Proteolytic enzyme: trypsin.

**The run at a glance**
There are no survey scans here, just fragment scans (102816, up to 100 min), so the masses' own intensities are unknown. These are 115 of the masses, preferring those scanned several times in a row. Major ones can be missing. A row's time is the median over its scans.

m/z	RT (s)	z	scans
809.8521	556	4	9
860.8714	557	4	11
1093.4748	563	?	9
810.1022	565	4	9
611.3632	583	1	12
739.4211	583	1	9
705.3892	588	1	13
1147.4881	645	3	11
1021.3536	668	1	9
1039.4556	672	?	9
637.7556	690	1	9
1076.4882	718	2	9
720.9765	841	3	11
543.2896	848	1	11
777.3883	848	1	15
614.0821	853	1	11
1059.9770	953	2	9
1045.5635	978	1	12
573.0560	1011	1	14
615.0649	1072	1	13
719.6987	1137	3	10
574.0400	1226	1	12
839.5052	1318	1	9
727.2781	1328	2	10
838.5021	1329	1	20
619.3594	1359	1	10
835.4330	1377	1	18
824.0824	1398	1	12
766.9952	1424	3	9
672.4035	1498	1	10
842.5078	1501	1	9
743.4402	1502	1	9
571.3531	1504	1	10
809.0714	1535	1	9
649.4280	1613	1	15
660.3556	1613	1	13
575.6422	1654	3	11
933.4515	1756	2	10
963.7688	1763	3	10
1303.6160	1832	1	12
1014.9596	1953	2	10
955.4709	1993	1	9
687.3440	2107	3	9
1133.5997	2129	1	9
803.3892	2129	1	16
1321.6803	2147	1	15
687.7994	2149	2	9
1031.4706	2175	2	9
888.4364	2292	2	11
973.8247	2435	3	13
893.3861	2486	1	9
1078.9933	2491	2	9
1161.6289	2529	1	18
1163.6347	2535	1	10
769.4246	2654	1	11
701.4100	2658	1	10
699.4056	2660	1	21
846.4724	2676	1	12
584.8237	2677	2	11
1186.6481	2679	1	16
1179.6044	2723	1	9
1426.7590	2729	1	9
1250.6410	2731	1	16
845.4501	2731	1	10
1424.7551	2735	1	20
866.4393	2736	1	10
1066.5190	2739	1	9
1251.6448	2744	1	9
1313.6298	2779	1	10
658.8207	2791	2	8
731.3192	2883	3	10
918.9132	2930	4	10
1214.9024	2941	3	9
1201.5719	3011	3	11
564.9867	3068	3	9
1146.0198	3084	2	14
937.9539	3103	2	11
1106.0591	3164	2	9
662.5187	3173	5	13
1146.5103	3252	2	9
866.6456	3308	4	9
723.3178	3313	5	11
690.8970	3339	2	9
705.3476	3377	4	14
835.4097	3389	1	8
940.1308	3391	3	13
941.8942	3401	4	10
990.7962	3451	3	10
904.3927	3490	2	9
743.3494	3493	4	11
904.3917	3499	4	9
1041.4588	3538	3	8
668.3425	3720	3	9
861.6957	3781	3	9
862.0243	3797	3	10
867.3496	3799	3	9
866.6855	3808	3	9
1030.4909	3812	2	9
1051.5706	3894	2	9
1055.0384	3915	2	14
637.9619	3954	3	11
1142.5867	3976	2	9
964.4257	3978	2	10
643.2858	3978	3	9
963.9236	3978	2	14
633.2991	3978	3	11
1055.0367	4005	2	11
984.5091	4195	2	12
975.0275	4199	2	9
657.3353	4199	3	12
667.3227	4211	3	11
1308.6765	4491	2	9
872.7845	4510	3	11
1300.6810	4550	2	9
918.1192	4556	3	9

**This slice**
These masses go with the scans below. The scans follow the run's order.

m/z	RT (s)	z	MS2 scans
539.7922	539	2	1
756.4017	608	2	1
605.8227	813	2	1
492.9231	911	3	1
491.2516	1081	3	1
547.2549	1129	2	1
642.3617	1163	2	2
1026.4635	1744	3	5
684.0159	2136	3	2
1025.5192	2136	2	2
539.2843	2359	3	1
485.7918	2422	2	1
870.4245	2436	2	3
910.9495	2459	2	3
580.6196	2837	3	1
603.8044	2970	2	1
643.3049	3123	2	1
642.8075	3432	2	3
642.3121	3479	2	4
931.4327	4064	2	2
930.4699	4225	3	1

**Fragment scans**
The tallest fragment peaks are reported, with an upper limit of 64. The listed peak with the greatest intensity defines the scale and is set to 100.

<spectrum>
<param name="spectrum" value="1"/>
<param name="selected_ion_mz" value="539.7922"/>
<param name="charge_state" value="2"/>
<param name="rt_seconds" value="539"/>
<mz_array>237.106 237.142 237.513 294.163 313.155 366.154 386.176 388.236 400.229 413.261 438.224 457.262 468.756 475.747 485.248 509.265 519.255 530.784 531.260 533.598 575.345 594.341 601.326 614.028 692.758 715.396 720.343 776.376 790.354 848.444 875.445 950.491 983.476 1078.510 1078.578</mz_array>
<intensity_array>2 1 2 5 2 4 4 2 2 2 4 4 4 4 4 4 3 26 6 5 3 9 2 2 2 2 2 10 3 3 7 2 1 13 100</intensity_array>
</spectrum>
Match: VNRDPGHVGK (probable, 90%)
Peak labels:
- 1078.578: p
- 530.784: p-H2O 2+
- 776.376: b7
- 594.341: y6
- 875.445: b8
- 485.248: b4
- 386.176: internal NRD
- 438.224: b8 2+
- 848.444: y8-NH3

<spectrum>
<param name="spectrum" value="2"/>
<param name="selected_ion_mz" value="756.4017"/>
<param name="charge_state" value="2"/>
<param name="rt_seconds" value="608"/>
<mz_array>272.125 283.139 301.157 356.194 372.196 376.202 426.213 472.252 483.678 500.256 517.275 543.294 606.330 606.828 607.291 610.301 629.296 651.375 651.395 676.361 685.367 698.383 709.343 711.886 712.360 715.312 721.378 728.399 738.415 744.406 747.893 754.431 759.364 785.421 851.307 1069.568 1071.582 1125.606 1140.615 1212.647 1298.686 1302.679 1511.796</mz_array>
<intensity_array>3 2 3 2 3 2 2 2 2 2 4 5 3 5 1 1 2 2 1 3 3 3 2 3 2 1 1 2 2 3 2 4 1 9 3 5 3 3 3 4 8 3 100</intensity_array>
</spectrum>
Match: AAASAAGQVGGKRPEAA (confident, 99%)
Peak labels:
- 1511.796: p
- 785.421: y8
- 1298.686: y14
- 543.294: y5
- 1069.568: y11
- 1140.615: y12
- 1125.606: b13
- 711.886: b16 2+
- 606.330: y13 2+
- 676.361: b15 2+
- 272.125: y3-H2O
- 685.367: y15 2+
- 712.360: y16-NH3 2+
- 472.252: a7
- 728.399: y7
- 747.893: p-NH3 2+
- 356.194: internal AGQV
- 283.139: b4-H2O
- 500.256: b7
- 610.301: b8-H2O

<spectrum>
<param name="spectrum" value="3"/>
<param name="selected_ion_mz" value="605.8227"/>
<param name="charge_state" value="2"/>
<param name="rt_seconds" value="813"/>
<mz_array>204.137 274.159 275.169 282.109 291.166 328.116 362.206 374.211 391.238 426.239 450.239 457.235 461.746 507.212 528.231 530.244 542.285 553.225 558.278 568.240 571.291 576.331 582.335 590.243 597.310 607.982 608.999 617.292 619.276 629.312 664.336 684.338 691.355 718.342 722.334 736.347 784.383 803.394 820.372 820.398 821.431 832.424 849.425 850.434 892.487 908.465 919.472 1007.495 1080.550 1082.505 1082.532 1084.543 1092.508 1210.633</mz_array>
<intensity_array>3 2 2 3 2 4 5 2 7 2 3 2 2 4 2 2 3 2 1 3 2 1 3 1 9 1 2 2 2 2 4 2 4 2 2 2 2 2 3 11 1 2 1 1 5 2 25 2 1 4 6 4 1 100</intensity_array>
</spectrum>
Match: KYVEDTLASGK (confident, 99%)
Peak labels:
- 1210.633: p
- 919.472: y9
- 820.398: y8
- 597.310: p-NH3 2+
- 391.238: b3
- 1082.532: y10
- 362.206: y4
- 691.355: y7
- 204.137: y2
- 274.159: b2-H2O
- 291.166: y3
- 1007.495: b9
- 832.424: b7-NH3
- 718.342: b6-H2O
- 374.211: b3-NH3
- 617.292: b5-H2O
- 736.347: b6
- 803.394: y8-NH3
- 821.431: a7
- 576.331: y6
- 850.434: b7 isotope
- 849.425: b7

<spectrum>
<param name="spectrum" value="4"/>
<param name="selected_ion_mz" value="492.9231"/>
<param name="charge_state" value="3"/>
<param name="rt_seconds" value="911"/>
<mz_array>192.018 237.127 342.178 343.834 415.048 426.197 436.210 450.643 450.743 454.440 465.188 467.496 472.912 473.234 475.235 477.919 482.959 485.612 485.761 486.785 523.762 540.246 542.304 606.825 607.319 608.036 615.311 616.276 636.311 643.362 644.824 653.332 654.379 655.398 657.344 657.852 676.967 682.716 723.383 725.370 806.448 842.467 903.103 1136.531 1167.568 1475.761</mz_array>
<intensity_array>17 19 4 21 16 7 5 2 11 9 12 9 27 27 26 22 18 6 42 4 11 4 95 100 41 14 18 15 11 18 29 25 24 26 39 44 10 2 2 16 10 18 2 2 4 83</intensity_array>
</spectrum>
Match: YTELAGEHKGIMK (probable, 90%)
Peak labels:
- 606.825: y11 2+
- 542.304: y10 2+
- 485.761: y9 2+
- 657.344: y12 2+
- 237.127: a2

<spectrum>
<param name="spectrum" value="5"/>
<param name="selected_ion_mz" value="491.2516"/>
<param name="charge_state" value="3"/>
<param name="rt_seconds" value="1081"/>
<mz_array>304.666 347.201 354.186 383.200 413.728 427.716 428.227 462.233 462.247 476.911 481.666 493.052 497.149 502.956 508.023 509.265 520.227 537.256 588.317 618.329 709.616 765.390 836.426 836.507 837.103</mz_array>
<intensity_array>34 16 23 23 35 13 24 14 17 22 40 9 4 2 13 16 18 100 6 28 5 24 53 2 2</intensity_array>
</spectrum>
Match: AGRDHVAFGVDATR (probable, 90%)
Peak labels:
- 537.256: b5
- 836.426: y8
- 618.329: y6
- 765.390: y7
- 383.200: y7 2+
- 354.186: b7 2+
- 520.227: b5-NH3
- 347.201: y3
- 462.233: y4
- 427.716: b8 2+

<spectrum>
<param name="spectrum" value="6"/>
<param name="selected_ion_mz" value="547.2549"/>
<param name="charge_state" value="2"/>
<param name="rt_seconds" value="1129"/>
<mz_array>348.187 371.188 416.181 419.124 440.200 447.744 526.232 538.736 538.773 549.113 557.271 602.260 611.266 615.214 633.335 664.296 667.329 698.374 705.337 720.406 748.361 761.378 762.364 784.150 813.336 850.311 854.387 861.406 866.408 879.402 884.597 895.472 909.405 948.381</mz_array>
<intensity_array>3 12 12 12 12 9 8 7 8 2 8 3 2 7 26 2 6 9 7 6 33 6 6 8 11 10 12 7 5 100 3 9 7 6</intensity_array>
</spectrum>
Match: DVMDN[Deamidated]GKWK (unlikely, 30%)
Peak labels:
- 879.402: y7
- 748.361: y6
- 633.335: y5
- 416.181: internal DN[Deamidated]GK
- 419.124: internal MDN[Deamidated]G
- 440.200: y7 2+
- 538.736: p-NH3 2+
- 615.214: b6-H2O
- 861.406: y7-H2O

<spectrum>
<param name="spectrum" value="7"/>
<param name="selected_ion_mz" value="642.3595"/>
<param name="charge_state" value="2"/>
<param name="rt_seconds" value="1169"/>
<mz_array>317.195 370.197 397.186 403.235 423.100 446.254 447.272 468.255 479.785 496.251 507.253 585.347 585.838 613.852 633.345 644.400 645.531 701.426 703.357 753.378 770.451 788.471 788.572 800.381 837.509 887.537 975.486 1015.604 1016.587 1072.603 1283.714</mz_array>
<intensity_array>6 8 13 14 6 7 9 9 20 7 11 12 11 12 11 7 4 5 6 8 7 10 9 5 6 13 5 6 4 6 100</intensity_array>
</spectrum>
Match: GGPGGAVSGLKVER (confident, 99%)
Peak labels:
- 1283.714: p
- 479.785: y9 2+
- 403.235: y3
- 397.186: b6
- 887.537: y8
- 585.347: y12 2+
- 613.852: y13 2+
- 633.345: p-H2O 2+
- 788.471: y7
- 753.378: b10
- 644.400: y5
- 496.251: b7
- 770.451: y7-H2O
- 1072.603: y11
- 1015.604: y10
- 701.426: y6

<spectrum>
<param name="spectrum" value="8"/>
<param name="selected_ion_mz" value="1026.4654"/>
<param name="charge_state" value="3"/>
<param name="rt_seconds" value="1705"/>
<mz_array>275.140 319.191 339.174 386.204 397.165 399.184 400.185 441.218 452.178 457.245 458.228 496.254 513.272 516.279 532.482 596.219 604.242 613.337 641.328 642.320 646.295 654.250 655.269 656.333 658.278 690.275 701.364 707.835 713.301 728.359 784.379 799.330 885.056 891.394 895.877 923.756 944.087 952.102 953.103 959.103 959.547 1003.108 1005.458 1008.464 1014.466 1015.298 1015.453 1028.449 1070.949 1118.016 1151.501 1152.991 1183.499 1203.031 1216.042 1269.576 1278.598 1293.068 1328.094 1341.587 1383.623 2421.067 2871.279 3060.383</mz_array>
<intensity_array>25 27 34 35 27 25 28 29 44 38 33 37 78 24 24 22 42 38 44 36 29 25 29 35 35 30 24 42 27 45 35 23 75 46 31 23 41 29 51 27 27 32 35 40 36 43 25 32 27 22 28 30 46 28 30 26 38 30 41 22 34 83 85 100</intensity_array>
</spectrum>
Match: VDNALQSGNSQESVTEQDSKDSTYSLSST (possible, 60%)
Peak labels:
- 2871.279: b27
- 2421.067: b23
- 513.272: b5
- 728.359: b7
- 641.328: b6
- 613.337: a6
- 1383.623: b26-H2O 2+
- 400.185: b4
- 1151.501: b22-H2O 2+

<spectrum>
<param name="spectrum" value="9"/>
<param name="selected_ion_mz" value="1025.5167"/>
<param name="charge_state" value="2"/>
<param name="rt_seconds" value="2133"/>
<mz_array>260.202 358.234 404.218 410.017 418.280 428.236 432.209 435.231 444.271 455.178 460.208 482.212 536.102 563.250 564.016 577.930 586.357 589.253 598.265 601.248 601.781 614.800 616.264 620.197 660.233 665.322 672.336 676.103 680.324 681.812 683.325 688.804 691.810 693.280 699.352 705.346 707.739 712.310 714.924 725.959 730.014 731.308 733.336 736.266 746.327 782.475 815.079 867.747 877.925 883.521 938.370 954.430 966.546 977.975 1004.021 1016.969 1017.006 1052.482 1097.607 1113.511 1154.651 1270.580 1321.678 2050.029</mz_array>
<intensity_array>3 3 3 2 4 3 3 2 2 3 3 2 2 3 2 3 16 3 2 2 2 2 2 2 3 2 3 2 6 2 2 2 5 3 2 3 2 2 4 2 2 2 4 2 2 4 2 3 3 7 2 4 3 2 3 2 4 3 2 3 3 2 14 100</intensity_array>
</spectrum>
Match: TKSSEAEYGVDTPVPASALK (confident, 99%)
Peak labels:
- 2050.029: p
- 586.357: y6
- 883.521: y9
- 733.336: b7
- 782.475: y8
- 1017.006: p-NH3 2+
- 1052.482: b10
- 260.202: y2
- 1154.651: y12
- 404.218: b4
- 705.346: a7
- 683.325: b13 2+
- 1097.607: y11

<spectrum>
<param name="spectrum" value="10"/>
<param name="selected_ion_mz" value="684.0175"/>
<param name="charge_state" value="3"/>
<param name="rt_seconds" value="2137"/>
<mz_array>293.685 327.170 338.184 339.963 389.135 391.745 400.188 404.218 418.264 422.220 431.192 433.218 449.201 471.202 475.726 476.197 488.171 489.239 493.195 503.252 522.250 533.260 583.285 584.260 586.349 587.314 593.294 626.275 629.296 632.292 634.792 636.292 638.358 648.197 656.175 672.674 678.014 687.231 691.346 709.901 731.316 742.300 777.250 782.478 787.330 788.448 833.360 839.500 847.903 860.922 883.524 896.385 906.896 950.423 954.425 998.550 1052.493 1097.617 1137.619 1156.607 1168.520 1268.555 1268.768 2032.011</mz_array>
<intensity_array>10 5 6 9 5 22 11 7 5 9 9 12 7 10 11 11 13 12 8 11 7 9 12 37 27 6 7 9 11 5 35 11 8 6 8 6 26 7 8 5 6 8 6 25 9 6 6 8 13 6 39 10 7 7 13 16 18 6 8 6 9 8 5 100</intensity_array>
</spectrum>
Same neutral mass as scan 9, at another charge and at about the same time. Recurring here: scan 9's b4, b10, y6, y8, y9 and y11.
Match: TKSSEAEYGVDTPVPASALK (probable, 90%)
Peak labels:
- 883.524: y9
- 584.260: b11 2+
- 634.792: b12 2+
- 586.349: y6
- 678.014: p-H2O 3+
- 782.478: y8
- 391.745: y8 2+
- 1052.493: b10
- 998.550: y10
- 293.685: y6 2+
- 896.385: b8
- 626.275: b12-NH3 2+
- 533.260: b5
- 1268.555: b12
- 1137.619: y12-NH3
- 493.195: internal EAEY
- 449.201: internal EYGV
- 404.218: b4
- 1097.617: y11
- 418.264: y4

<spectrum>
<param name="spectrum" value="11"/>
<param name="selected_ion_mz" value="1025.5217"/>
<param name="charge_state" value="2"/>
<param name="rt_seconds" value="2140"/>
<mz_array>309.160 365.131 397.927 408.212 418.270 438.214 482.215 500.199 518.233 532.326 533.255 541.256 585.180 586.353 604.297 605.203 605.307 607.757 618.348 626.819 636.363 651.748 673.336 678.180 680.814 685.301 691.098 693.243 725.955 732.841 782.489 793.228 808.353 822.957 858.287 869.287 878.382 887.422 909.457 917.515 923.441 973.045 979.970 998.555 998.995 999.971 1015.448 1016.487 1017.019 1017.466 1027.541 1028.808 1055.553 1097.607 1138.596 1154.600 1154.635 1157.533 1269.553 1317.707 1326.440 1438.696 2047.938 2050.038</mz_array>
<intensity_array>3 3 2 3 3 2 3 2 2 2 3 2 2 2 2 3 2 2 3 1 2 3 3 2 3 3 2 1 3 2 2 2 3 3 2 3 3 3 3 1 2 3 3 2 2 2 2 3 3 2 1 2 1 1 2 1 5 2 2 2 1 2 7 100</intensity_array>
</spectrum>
Same neutral mass as scan 10, at another charge and at about the same time. The peaks in common include that scan's b5, y4, y6, y8, y10 and y11.
Match: TKSSEAEYGVDTPVPASALK (probable, 90%)
Peak labels:
- 2050.038: p
- 1154.635: y12
- 878.382: b8-H2O
- 887.422: b18-NH3 2+
- 1017.019: p-NH3 2+
- 418.270: y4
- 533.255: b5
- 998.555: y10
- 518.233: b10-NH3 2+
- 782.489: y8
- 586.353: y6
- 732.841: b14 2+
- 604.297: b6
- 1317.707: y13
- 1097.607: y11

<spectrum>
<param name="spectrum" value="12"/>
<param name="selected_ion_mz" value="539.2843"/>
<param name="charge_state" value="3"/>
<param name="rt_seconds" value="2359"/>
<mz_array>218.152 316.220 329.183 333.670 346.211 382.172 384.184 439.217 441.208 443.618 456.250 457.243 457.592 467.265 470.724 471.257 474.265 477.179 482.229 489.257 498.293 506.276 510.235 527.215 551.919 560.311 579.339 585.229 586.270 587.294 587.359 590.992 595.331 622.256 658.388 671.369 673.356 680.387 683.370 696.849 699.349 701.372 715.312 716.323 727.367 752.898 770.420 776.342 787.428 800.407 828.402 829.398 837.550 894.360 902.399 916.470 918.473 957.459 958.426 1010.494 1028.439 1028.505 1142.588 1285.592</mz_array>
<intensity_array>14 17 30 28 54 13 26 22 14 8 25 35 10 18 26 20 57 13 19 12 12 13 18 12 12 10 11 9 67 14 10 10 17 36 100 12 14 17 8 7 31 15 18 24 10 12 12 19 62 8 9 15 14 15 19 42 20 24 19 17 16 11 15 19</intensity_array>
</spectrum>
Match: N[Deamidated]KLNDLEEALQQAK at M+1 (possible, 50%); or NKLN[Deamidated]DLEEALQQAK at M+1 (unlikely, 35%)
Peak labels (top candidate):
- 658.388: y6
- 787.428: y7
- 474.265: y4
- 346.211: y3
- 916.470: y8
- 457.243: y4-NH3
- 699.349: b12 2+
- 329.183: y3-NH3
- 470.724: b8-NH3 2+
- 957.459: b8
- 471.257: b4
- 1010.494: b9-H2O
- 829.398: b7 isotope
- 218.152: y2
- 506.276: y9-H2O 2+
- 1028.505: b9
- 587.359: y5
- 828.402: b7

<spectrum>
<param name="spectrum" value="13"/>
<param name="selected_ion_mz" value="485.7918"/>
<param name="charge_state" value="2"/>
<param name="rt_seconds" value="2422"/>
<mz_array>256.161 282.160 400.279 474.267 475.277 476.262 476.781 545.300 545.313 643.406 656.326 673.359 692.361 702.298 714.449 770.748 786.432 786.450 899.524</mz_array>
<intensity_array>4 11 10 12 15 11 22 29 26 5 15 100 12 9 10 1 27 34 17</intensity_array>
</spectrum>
Match: ALLQAIADR (likely, 75%); or LALQADLAR (unlikely, 10%); or ALLQELQR (unlikely, 10%)
More than one sequence is compatible with the scan.
Peak labels (top candidate):
- 673.359: y6
- 786.450: y7
- 545.300: y5
- 476.781: p-H2O 2+
- 899.524: y8
- 656.326: y6-NH3
- 474.267: y4

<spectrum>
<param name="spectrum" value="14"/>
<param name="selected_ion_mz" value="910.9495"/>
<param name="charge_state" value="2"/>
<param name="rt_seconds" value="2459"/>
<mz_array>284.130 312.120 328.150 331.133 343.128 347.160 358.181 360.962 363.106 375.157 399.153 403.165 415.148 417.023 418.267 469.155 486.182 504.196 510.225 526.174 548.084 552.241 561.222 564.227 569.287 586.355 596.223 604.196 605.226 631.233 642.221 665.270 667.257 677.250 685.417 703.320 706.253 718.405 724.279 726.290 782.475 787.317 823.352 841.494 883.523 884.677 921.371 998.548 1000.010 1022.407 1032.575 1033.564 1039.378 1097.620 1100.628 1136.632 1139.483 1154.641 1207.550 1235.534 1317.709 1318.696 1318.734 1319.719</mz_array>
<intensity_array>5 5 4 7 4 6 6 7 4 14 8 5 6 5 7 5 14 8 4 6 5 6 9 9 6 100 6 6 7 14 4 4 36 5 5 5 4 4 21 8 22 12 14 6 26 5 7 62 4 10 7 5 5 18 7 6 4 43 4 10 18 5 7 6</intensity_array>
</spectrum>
Against scan 9, the neutral mass is about 229.13 Da lighter. Shared peaks include scan 9's y6, y8, y9, y11 and y12. Shifted by that mass: that scan's b7 to 504.196 (b5 here), b10 to 823.352 (b8 here).
Match: SSEAEYGVDTPVPASALK (confident, 99%)
Peak labels:
- 586.355: y6
- 998.548: y10
- 1154.641: y12
- 667.257: b6
- 883.523: y9
- 782.475: y8
- 724.279: b7
- 1317.709: y13
- 1097.620: y11
- 823.352: b8
- 486.182: b5-H2O
- 375.157: b4
- 1235.534: b12
- 504.196: b5
- 418.267: y4
- 1136.632: y12-H2O
- 685.417: y7
- 1207.550: a12

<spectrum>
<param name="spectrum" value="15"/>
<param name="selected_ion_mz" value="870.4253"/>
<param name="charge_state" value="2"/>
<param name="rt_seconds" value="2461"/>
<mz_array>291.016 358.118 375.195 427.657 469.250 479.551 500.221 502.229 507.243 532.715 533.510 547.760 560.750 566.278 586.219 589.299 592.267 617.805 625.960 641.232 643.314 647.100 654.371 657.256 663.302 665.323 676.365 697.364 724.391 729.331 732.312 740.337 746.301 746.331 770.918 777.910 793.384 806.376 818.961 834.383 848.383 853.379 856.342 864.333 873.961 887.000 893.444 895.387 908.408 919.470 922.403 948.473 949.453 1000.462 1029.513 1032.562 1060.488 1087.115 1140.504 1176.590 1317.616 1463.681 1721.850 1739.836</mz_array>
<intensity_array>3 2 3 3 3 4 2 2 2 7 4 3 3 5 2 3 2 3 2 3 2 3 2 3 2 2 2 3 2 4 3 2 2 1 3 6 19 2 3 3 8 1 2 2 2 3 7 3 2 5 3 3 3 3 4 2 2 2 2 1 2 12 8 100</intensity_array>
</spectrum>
Match: LYTEGFHVPAGETYR (probable, 90%)
Peak labels:
- 1739.836: p
- 793.384: y7
- 1463.681: y13
- 848.383: b7
- 1029.513: y9
- 507.243: b4
- 1176.590: y10

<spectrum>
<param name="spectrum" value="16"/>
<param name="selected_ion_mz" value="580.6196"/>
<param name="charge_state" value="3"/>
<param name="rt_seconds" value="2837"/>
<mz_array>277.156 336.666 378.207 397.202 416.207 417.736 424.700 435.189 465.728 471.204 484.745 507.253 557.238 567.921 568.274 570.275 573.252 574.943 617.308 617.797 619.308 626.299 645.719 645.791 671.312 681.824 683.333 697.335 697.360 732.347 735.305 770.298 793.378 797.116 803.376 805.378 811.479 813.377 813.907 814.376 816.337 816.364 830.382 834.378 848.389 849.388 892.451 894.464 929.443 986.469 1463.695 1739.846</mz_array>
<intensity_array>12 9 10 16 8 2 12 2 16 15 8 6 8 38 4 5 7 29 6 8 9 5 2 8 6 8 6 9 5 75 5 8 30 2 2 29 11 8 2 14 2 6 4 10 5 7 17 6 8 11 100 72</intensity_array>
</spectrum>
Same neutral mass as scan 15, in a different charge state, but 6 min later. Recurring here: that scan's b4, b7, y7 and y13.
Match: LYTEGFHVPAGETYR (probable, 90%)
Peak labels:
- 1463.695: y13
- 732.347: y13 2+
- 1739.846: p
- 793.378: y7
- 574.943: p-NH3 3+
- 805.378: y14-NH3 2+
- 892.451: y8
- 397.202: y7 2+
- 424.700: b7 2+
- 277.156: b2
- 378.207: b3
- 929.443: b8-H2O
- 681.824: y12 2+
- 617.308: y11 2+
- 507.253: b4
- 848.389: b7
- 568.274: y4
- 830.382: b7-H2O
- 435.189: internal TEGF

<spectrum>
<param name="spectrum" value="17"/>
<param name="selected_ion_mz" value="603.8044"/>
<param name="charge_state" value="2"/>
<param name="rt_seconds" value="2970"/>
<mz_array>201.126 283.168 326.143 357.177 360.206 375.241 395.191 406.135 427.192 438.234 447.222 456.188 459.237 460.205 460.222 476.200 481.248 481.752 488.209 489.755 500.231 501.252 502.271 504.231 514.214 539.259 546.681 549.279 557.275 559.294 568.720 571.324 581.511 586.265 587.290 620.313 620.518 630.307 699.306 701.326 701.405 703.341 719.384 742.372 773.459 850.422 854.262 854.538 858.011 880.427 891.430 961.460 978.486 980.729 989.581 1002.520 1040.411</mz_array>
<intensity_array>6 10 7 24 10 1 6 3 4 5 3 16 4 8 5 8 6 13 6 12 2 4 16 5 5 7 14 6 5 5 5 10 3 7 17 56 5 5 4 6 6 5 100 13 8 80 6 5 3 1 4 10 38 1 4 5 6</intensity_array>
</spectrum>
Match: DLQMVNMSLR (confident, 99%)
Peak labels:
- 719.384: y6
- 850.422: y7
- 620.313: y5
- 978.486: y8
- 357.177: b3
- 587.290: b5
- 489.755: y8 2+
- 961.460: y8-NH3
- 476.200: internal MVNM
- 488.209: b4
- 701.326: b6
- 201.126: a2
- 460.222: a4
- 559.294: a5
- 375.241: y3

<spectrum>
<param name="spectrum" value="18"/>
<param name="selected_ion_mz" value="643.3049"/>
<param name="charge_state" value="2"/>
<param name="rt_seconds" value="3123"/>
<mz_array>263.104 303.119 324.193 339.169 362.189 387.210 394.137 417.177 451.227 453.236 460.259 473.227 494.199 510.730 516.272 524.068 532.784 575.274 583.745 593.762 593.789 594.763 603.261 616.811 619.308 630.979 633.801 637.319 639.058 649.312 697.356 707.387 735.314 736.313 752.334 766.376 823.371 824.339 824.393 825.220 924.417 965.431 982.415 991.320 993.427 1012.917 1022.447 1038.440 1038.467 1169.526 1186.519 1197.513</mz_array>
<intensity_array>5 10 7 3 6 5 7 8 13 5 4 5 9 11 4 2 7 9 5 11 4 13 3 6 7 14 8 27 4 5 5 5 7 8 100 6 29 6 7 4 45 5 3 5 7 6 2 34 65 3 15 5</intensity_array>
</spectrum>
Match: VFNTAN[Deamidated]WFER at M+1 (probable, 85%)
Peak labels:
- 752.334: y5
- 1038.467: y8
- 924.417: y7
- 823.371: y6
- 451.227: y3
- 510.730: y8-H2O 2+
- 633.801: p-H2O 2+
- 736.313: y5-NH3 isotope
- 735.314: y5-NH3

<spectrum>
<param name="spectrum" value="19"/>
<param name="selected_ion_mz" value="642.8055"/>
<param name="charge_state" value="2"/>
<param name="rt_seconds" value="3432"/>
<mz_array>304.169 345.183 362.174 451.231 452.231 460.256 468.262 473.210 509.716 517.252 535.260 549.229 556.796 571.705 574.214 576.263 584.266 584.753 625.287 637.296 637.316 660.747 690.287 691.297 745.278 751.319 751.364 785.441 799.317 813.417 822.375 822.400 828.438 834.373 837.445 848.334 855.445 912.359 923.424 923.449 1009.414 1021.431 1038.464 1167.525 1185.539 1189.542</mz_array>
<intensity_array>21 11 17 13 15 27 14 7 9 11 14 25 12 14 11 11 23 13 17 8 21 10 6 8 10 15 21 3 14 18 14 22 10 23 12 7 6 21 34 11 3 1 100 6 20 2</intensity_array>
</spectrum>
Match: VFN[Deamidated]TANWFER (confident, 99%)
Peak labels:
- 1038.464: y8
- 834.373: b7
- 584.266: y9-H2O 2+
- 822.400: y6
- 304.169: y2
- 637.316: y4
- 751.364: y5
- 1185.539: y9
- 362.174: b3
- 584.753: y9-NH3 2+
- 451.231: y3
- 923.449: y7
- 1167.525: y9-H2O
- 1021.431: y8-NH3

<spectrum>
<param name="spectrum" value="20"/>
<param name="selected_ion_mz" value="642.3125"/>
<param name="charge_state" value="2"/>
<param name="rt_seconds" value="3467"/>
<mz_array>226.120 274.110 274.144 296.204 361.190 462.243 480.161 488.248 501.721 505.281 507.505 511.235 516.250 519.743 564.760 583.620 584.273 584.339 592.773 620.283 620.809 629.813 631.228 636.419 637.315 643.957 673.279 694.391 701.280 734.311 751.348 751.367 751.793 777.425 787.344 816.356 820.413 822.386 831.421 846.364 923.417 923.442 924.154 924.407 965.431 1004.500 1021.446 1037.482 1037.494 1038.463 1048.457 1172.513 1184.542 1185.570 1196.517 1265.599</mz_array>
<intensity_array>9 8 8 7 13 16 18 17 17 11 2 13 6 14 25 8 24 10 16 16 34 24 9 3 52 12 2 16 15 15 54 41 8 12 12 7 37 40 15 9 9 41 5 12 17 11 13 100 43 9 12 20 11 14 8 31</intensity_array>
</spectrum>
Compared with scan 19, this peptide measures about 0.99 Da lighter. Recurring here: scan 19's y4, y5, y6 and y7. Shifted by that mass: that scan's b3 to 361.190, y8 to 1037.482, y9 to 1184.542.
Match: VFNTANWFER (confident, 99%)
Peak labels:
- 1037.482: y8
- 751.348: y5
- 637.315: y4
- 923.442: y7
- 822.386: y6
- 584.273: y9-NH3 2+
- 592.773: y9 2+
- 620.283: y4-NH3
- 462.243: b4
- 734.311: y5-NH3
- 361.190: b3
- 1184.542: y9
- 816.356: b7-NH3
- 516.250: b5-NH3

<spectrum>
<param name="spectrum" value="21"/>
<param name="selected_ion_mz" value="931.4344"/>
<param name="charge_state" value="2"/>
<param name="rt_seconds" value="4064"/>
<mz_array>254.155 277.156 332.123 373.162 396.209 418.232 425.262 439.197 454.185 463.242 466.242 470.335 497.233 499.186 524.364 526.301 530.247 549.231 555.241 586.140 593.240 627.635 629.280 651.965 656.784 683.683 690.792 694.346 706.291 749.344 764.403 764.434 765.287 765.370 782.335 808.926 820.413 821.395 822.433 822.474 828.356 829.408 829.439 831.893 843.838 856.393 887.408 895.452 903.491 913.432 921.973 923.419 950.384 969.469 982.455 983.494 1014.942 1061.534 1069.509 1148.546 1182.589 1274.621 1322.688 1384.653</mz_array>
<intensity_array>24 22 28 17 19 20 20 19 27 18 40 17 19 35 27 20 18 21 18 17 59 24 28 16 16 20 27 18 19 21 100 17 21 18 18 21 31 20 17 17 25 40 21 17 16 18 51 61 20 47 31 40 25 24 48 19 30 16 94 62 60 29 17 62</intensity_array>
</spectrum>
Match: AQMFDSLSSMANIAGYR (confident, 99%)
Peak labels:
- 764.403: y7
- 1069.509: y10
- 1384.653: y13
- 895.452: y8
- 1182.589: y11
- 593.240: b5
- 887.408: y16-NH3 2+
- 466.242: y4
- 950.384: b9-NH3
- 831.893: y15 2+

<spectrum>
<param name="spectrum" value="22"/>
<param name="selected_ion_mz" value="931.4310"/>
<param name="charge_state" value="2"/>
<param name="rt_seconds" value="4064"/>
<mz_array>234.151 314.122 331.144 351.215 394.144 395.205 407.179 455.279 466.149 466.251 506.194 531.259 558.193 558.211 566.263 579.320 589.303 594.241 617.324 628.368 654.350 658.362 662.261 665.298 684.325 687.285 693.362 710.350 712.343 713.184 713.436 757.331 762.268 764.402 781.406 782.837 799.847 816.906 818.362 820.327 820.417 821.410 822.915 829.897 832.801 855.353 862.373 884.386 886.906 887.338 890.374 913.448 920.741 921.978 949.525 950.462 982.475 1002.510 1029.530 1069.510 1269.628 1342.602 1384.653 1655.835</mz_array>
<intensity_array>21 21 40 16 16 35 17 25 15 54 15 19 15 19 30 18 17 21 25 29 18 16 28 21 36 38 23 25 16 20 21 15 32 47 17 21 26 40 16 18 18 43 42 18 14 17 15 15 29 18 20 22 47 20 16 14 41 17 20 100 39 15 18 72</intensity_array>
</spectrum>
Same precursor as scan 21 and at about the same time. Recurring here: that scan's y7, y10 and y13.
Match: AQMFDSLSSMANIAGYR (confident, 99%)
Peak labels:
- 1069.510: y10
- 764.402: y7
- 982.475: y9
- 331.144: b3
- 1269.628: y12
- 684.325: y13-NH3 2+
- 395.205: y3
- 886.906: y16-H2O 2+
- 662.261: b6-H2O
- 693.362: y6
- 314.122: b3-NH3
- 1384.653: y13
- 579.320: y5
- 394.144: internal MFD
- 862.373: b8-H2O

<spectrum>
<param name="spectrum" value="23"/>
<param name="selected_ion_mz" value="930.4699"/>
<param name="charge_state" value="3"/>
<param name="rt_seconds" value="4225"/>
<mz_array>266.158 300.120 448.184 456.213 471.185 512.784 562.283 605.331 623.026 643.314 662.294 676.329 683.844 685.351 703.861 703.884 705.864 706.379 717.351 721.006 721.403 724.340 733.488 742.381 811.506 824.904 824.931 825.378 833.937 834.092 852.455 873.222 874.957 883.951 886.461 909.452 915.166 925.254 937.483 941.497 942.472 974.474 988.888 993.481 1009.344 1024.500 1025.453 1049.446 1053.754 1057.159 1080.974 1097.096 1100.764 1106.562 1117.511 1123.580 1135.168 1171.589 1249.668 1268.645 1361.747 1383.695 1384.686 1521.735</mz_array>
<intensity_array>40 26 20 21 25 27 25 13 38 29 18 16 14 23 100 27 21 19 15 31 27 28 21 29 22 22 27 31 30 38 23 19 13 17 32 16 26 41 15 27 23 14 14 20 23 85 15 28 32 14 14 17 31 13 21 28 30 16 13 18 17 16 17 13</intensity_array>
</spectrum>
Match: TAFEGGLGHSLVVDPSVVDGFTNETLK (probable, 90%)
Peak labels:
- 703.861: y13 2+
- 1024.500: y9
- 833.937: b17 2+
- 1123.580: y10
- 824.931: b17-H2O 2+
- 300.120: internal DPS
- 562.283: y10 2+
- 852.455: y7
- 1268.645: b13
- 676.329: b7
- 909.452: y8
- 1383.695: b14
- 1521.735: y14

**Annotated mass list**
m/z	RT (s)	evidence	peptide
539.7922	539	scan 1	VNRDPGHVGK
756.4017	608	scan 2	AAASAAGQVGGKRPEAA
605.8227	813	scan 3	KYVEDTLASGK
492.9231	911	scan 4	YTELAGEHKGIMK
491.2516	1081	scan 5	AGRDHVAFGVDATR
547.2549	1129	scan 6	DVMDN[Deamidated]GKWK (only a guess)
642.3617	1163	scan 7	GGPGGAVSGLKVER
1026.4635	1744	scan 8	VDNALQSGNSQESVTEQDSKDSTYSLSST (uncertain)
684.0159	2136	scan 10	TKSSEAEYGVDTPVPASALK
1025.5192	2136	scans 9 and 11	TKSSEAEYGVDTPVPASALK
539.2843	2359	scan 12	N[Deamidated]KLNDLEEALQQAK at M+1 (uncertain)
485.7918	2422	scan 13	ALLQAIADR (uncertain)
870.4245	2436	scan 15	LYTEGFHVPAGETYR
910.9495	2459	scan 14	SSEAEYGVDTPVPASALK
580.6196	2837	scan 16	LYTEGFHVPAGETYR
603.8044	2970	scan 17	DLQMVNMSLR
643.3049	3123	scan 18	VFNTAN[Deamidated]WFER at M+1
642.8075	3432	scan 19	VFN[Deamidated]TANWFER
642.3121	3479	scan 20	VFNTANWFER
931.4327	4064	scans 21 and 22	AQMFDSLSSMANIAGYR
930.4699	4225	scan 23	TAFEGGLGHSLVVDPSVVDGFTNETLK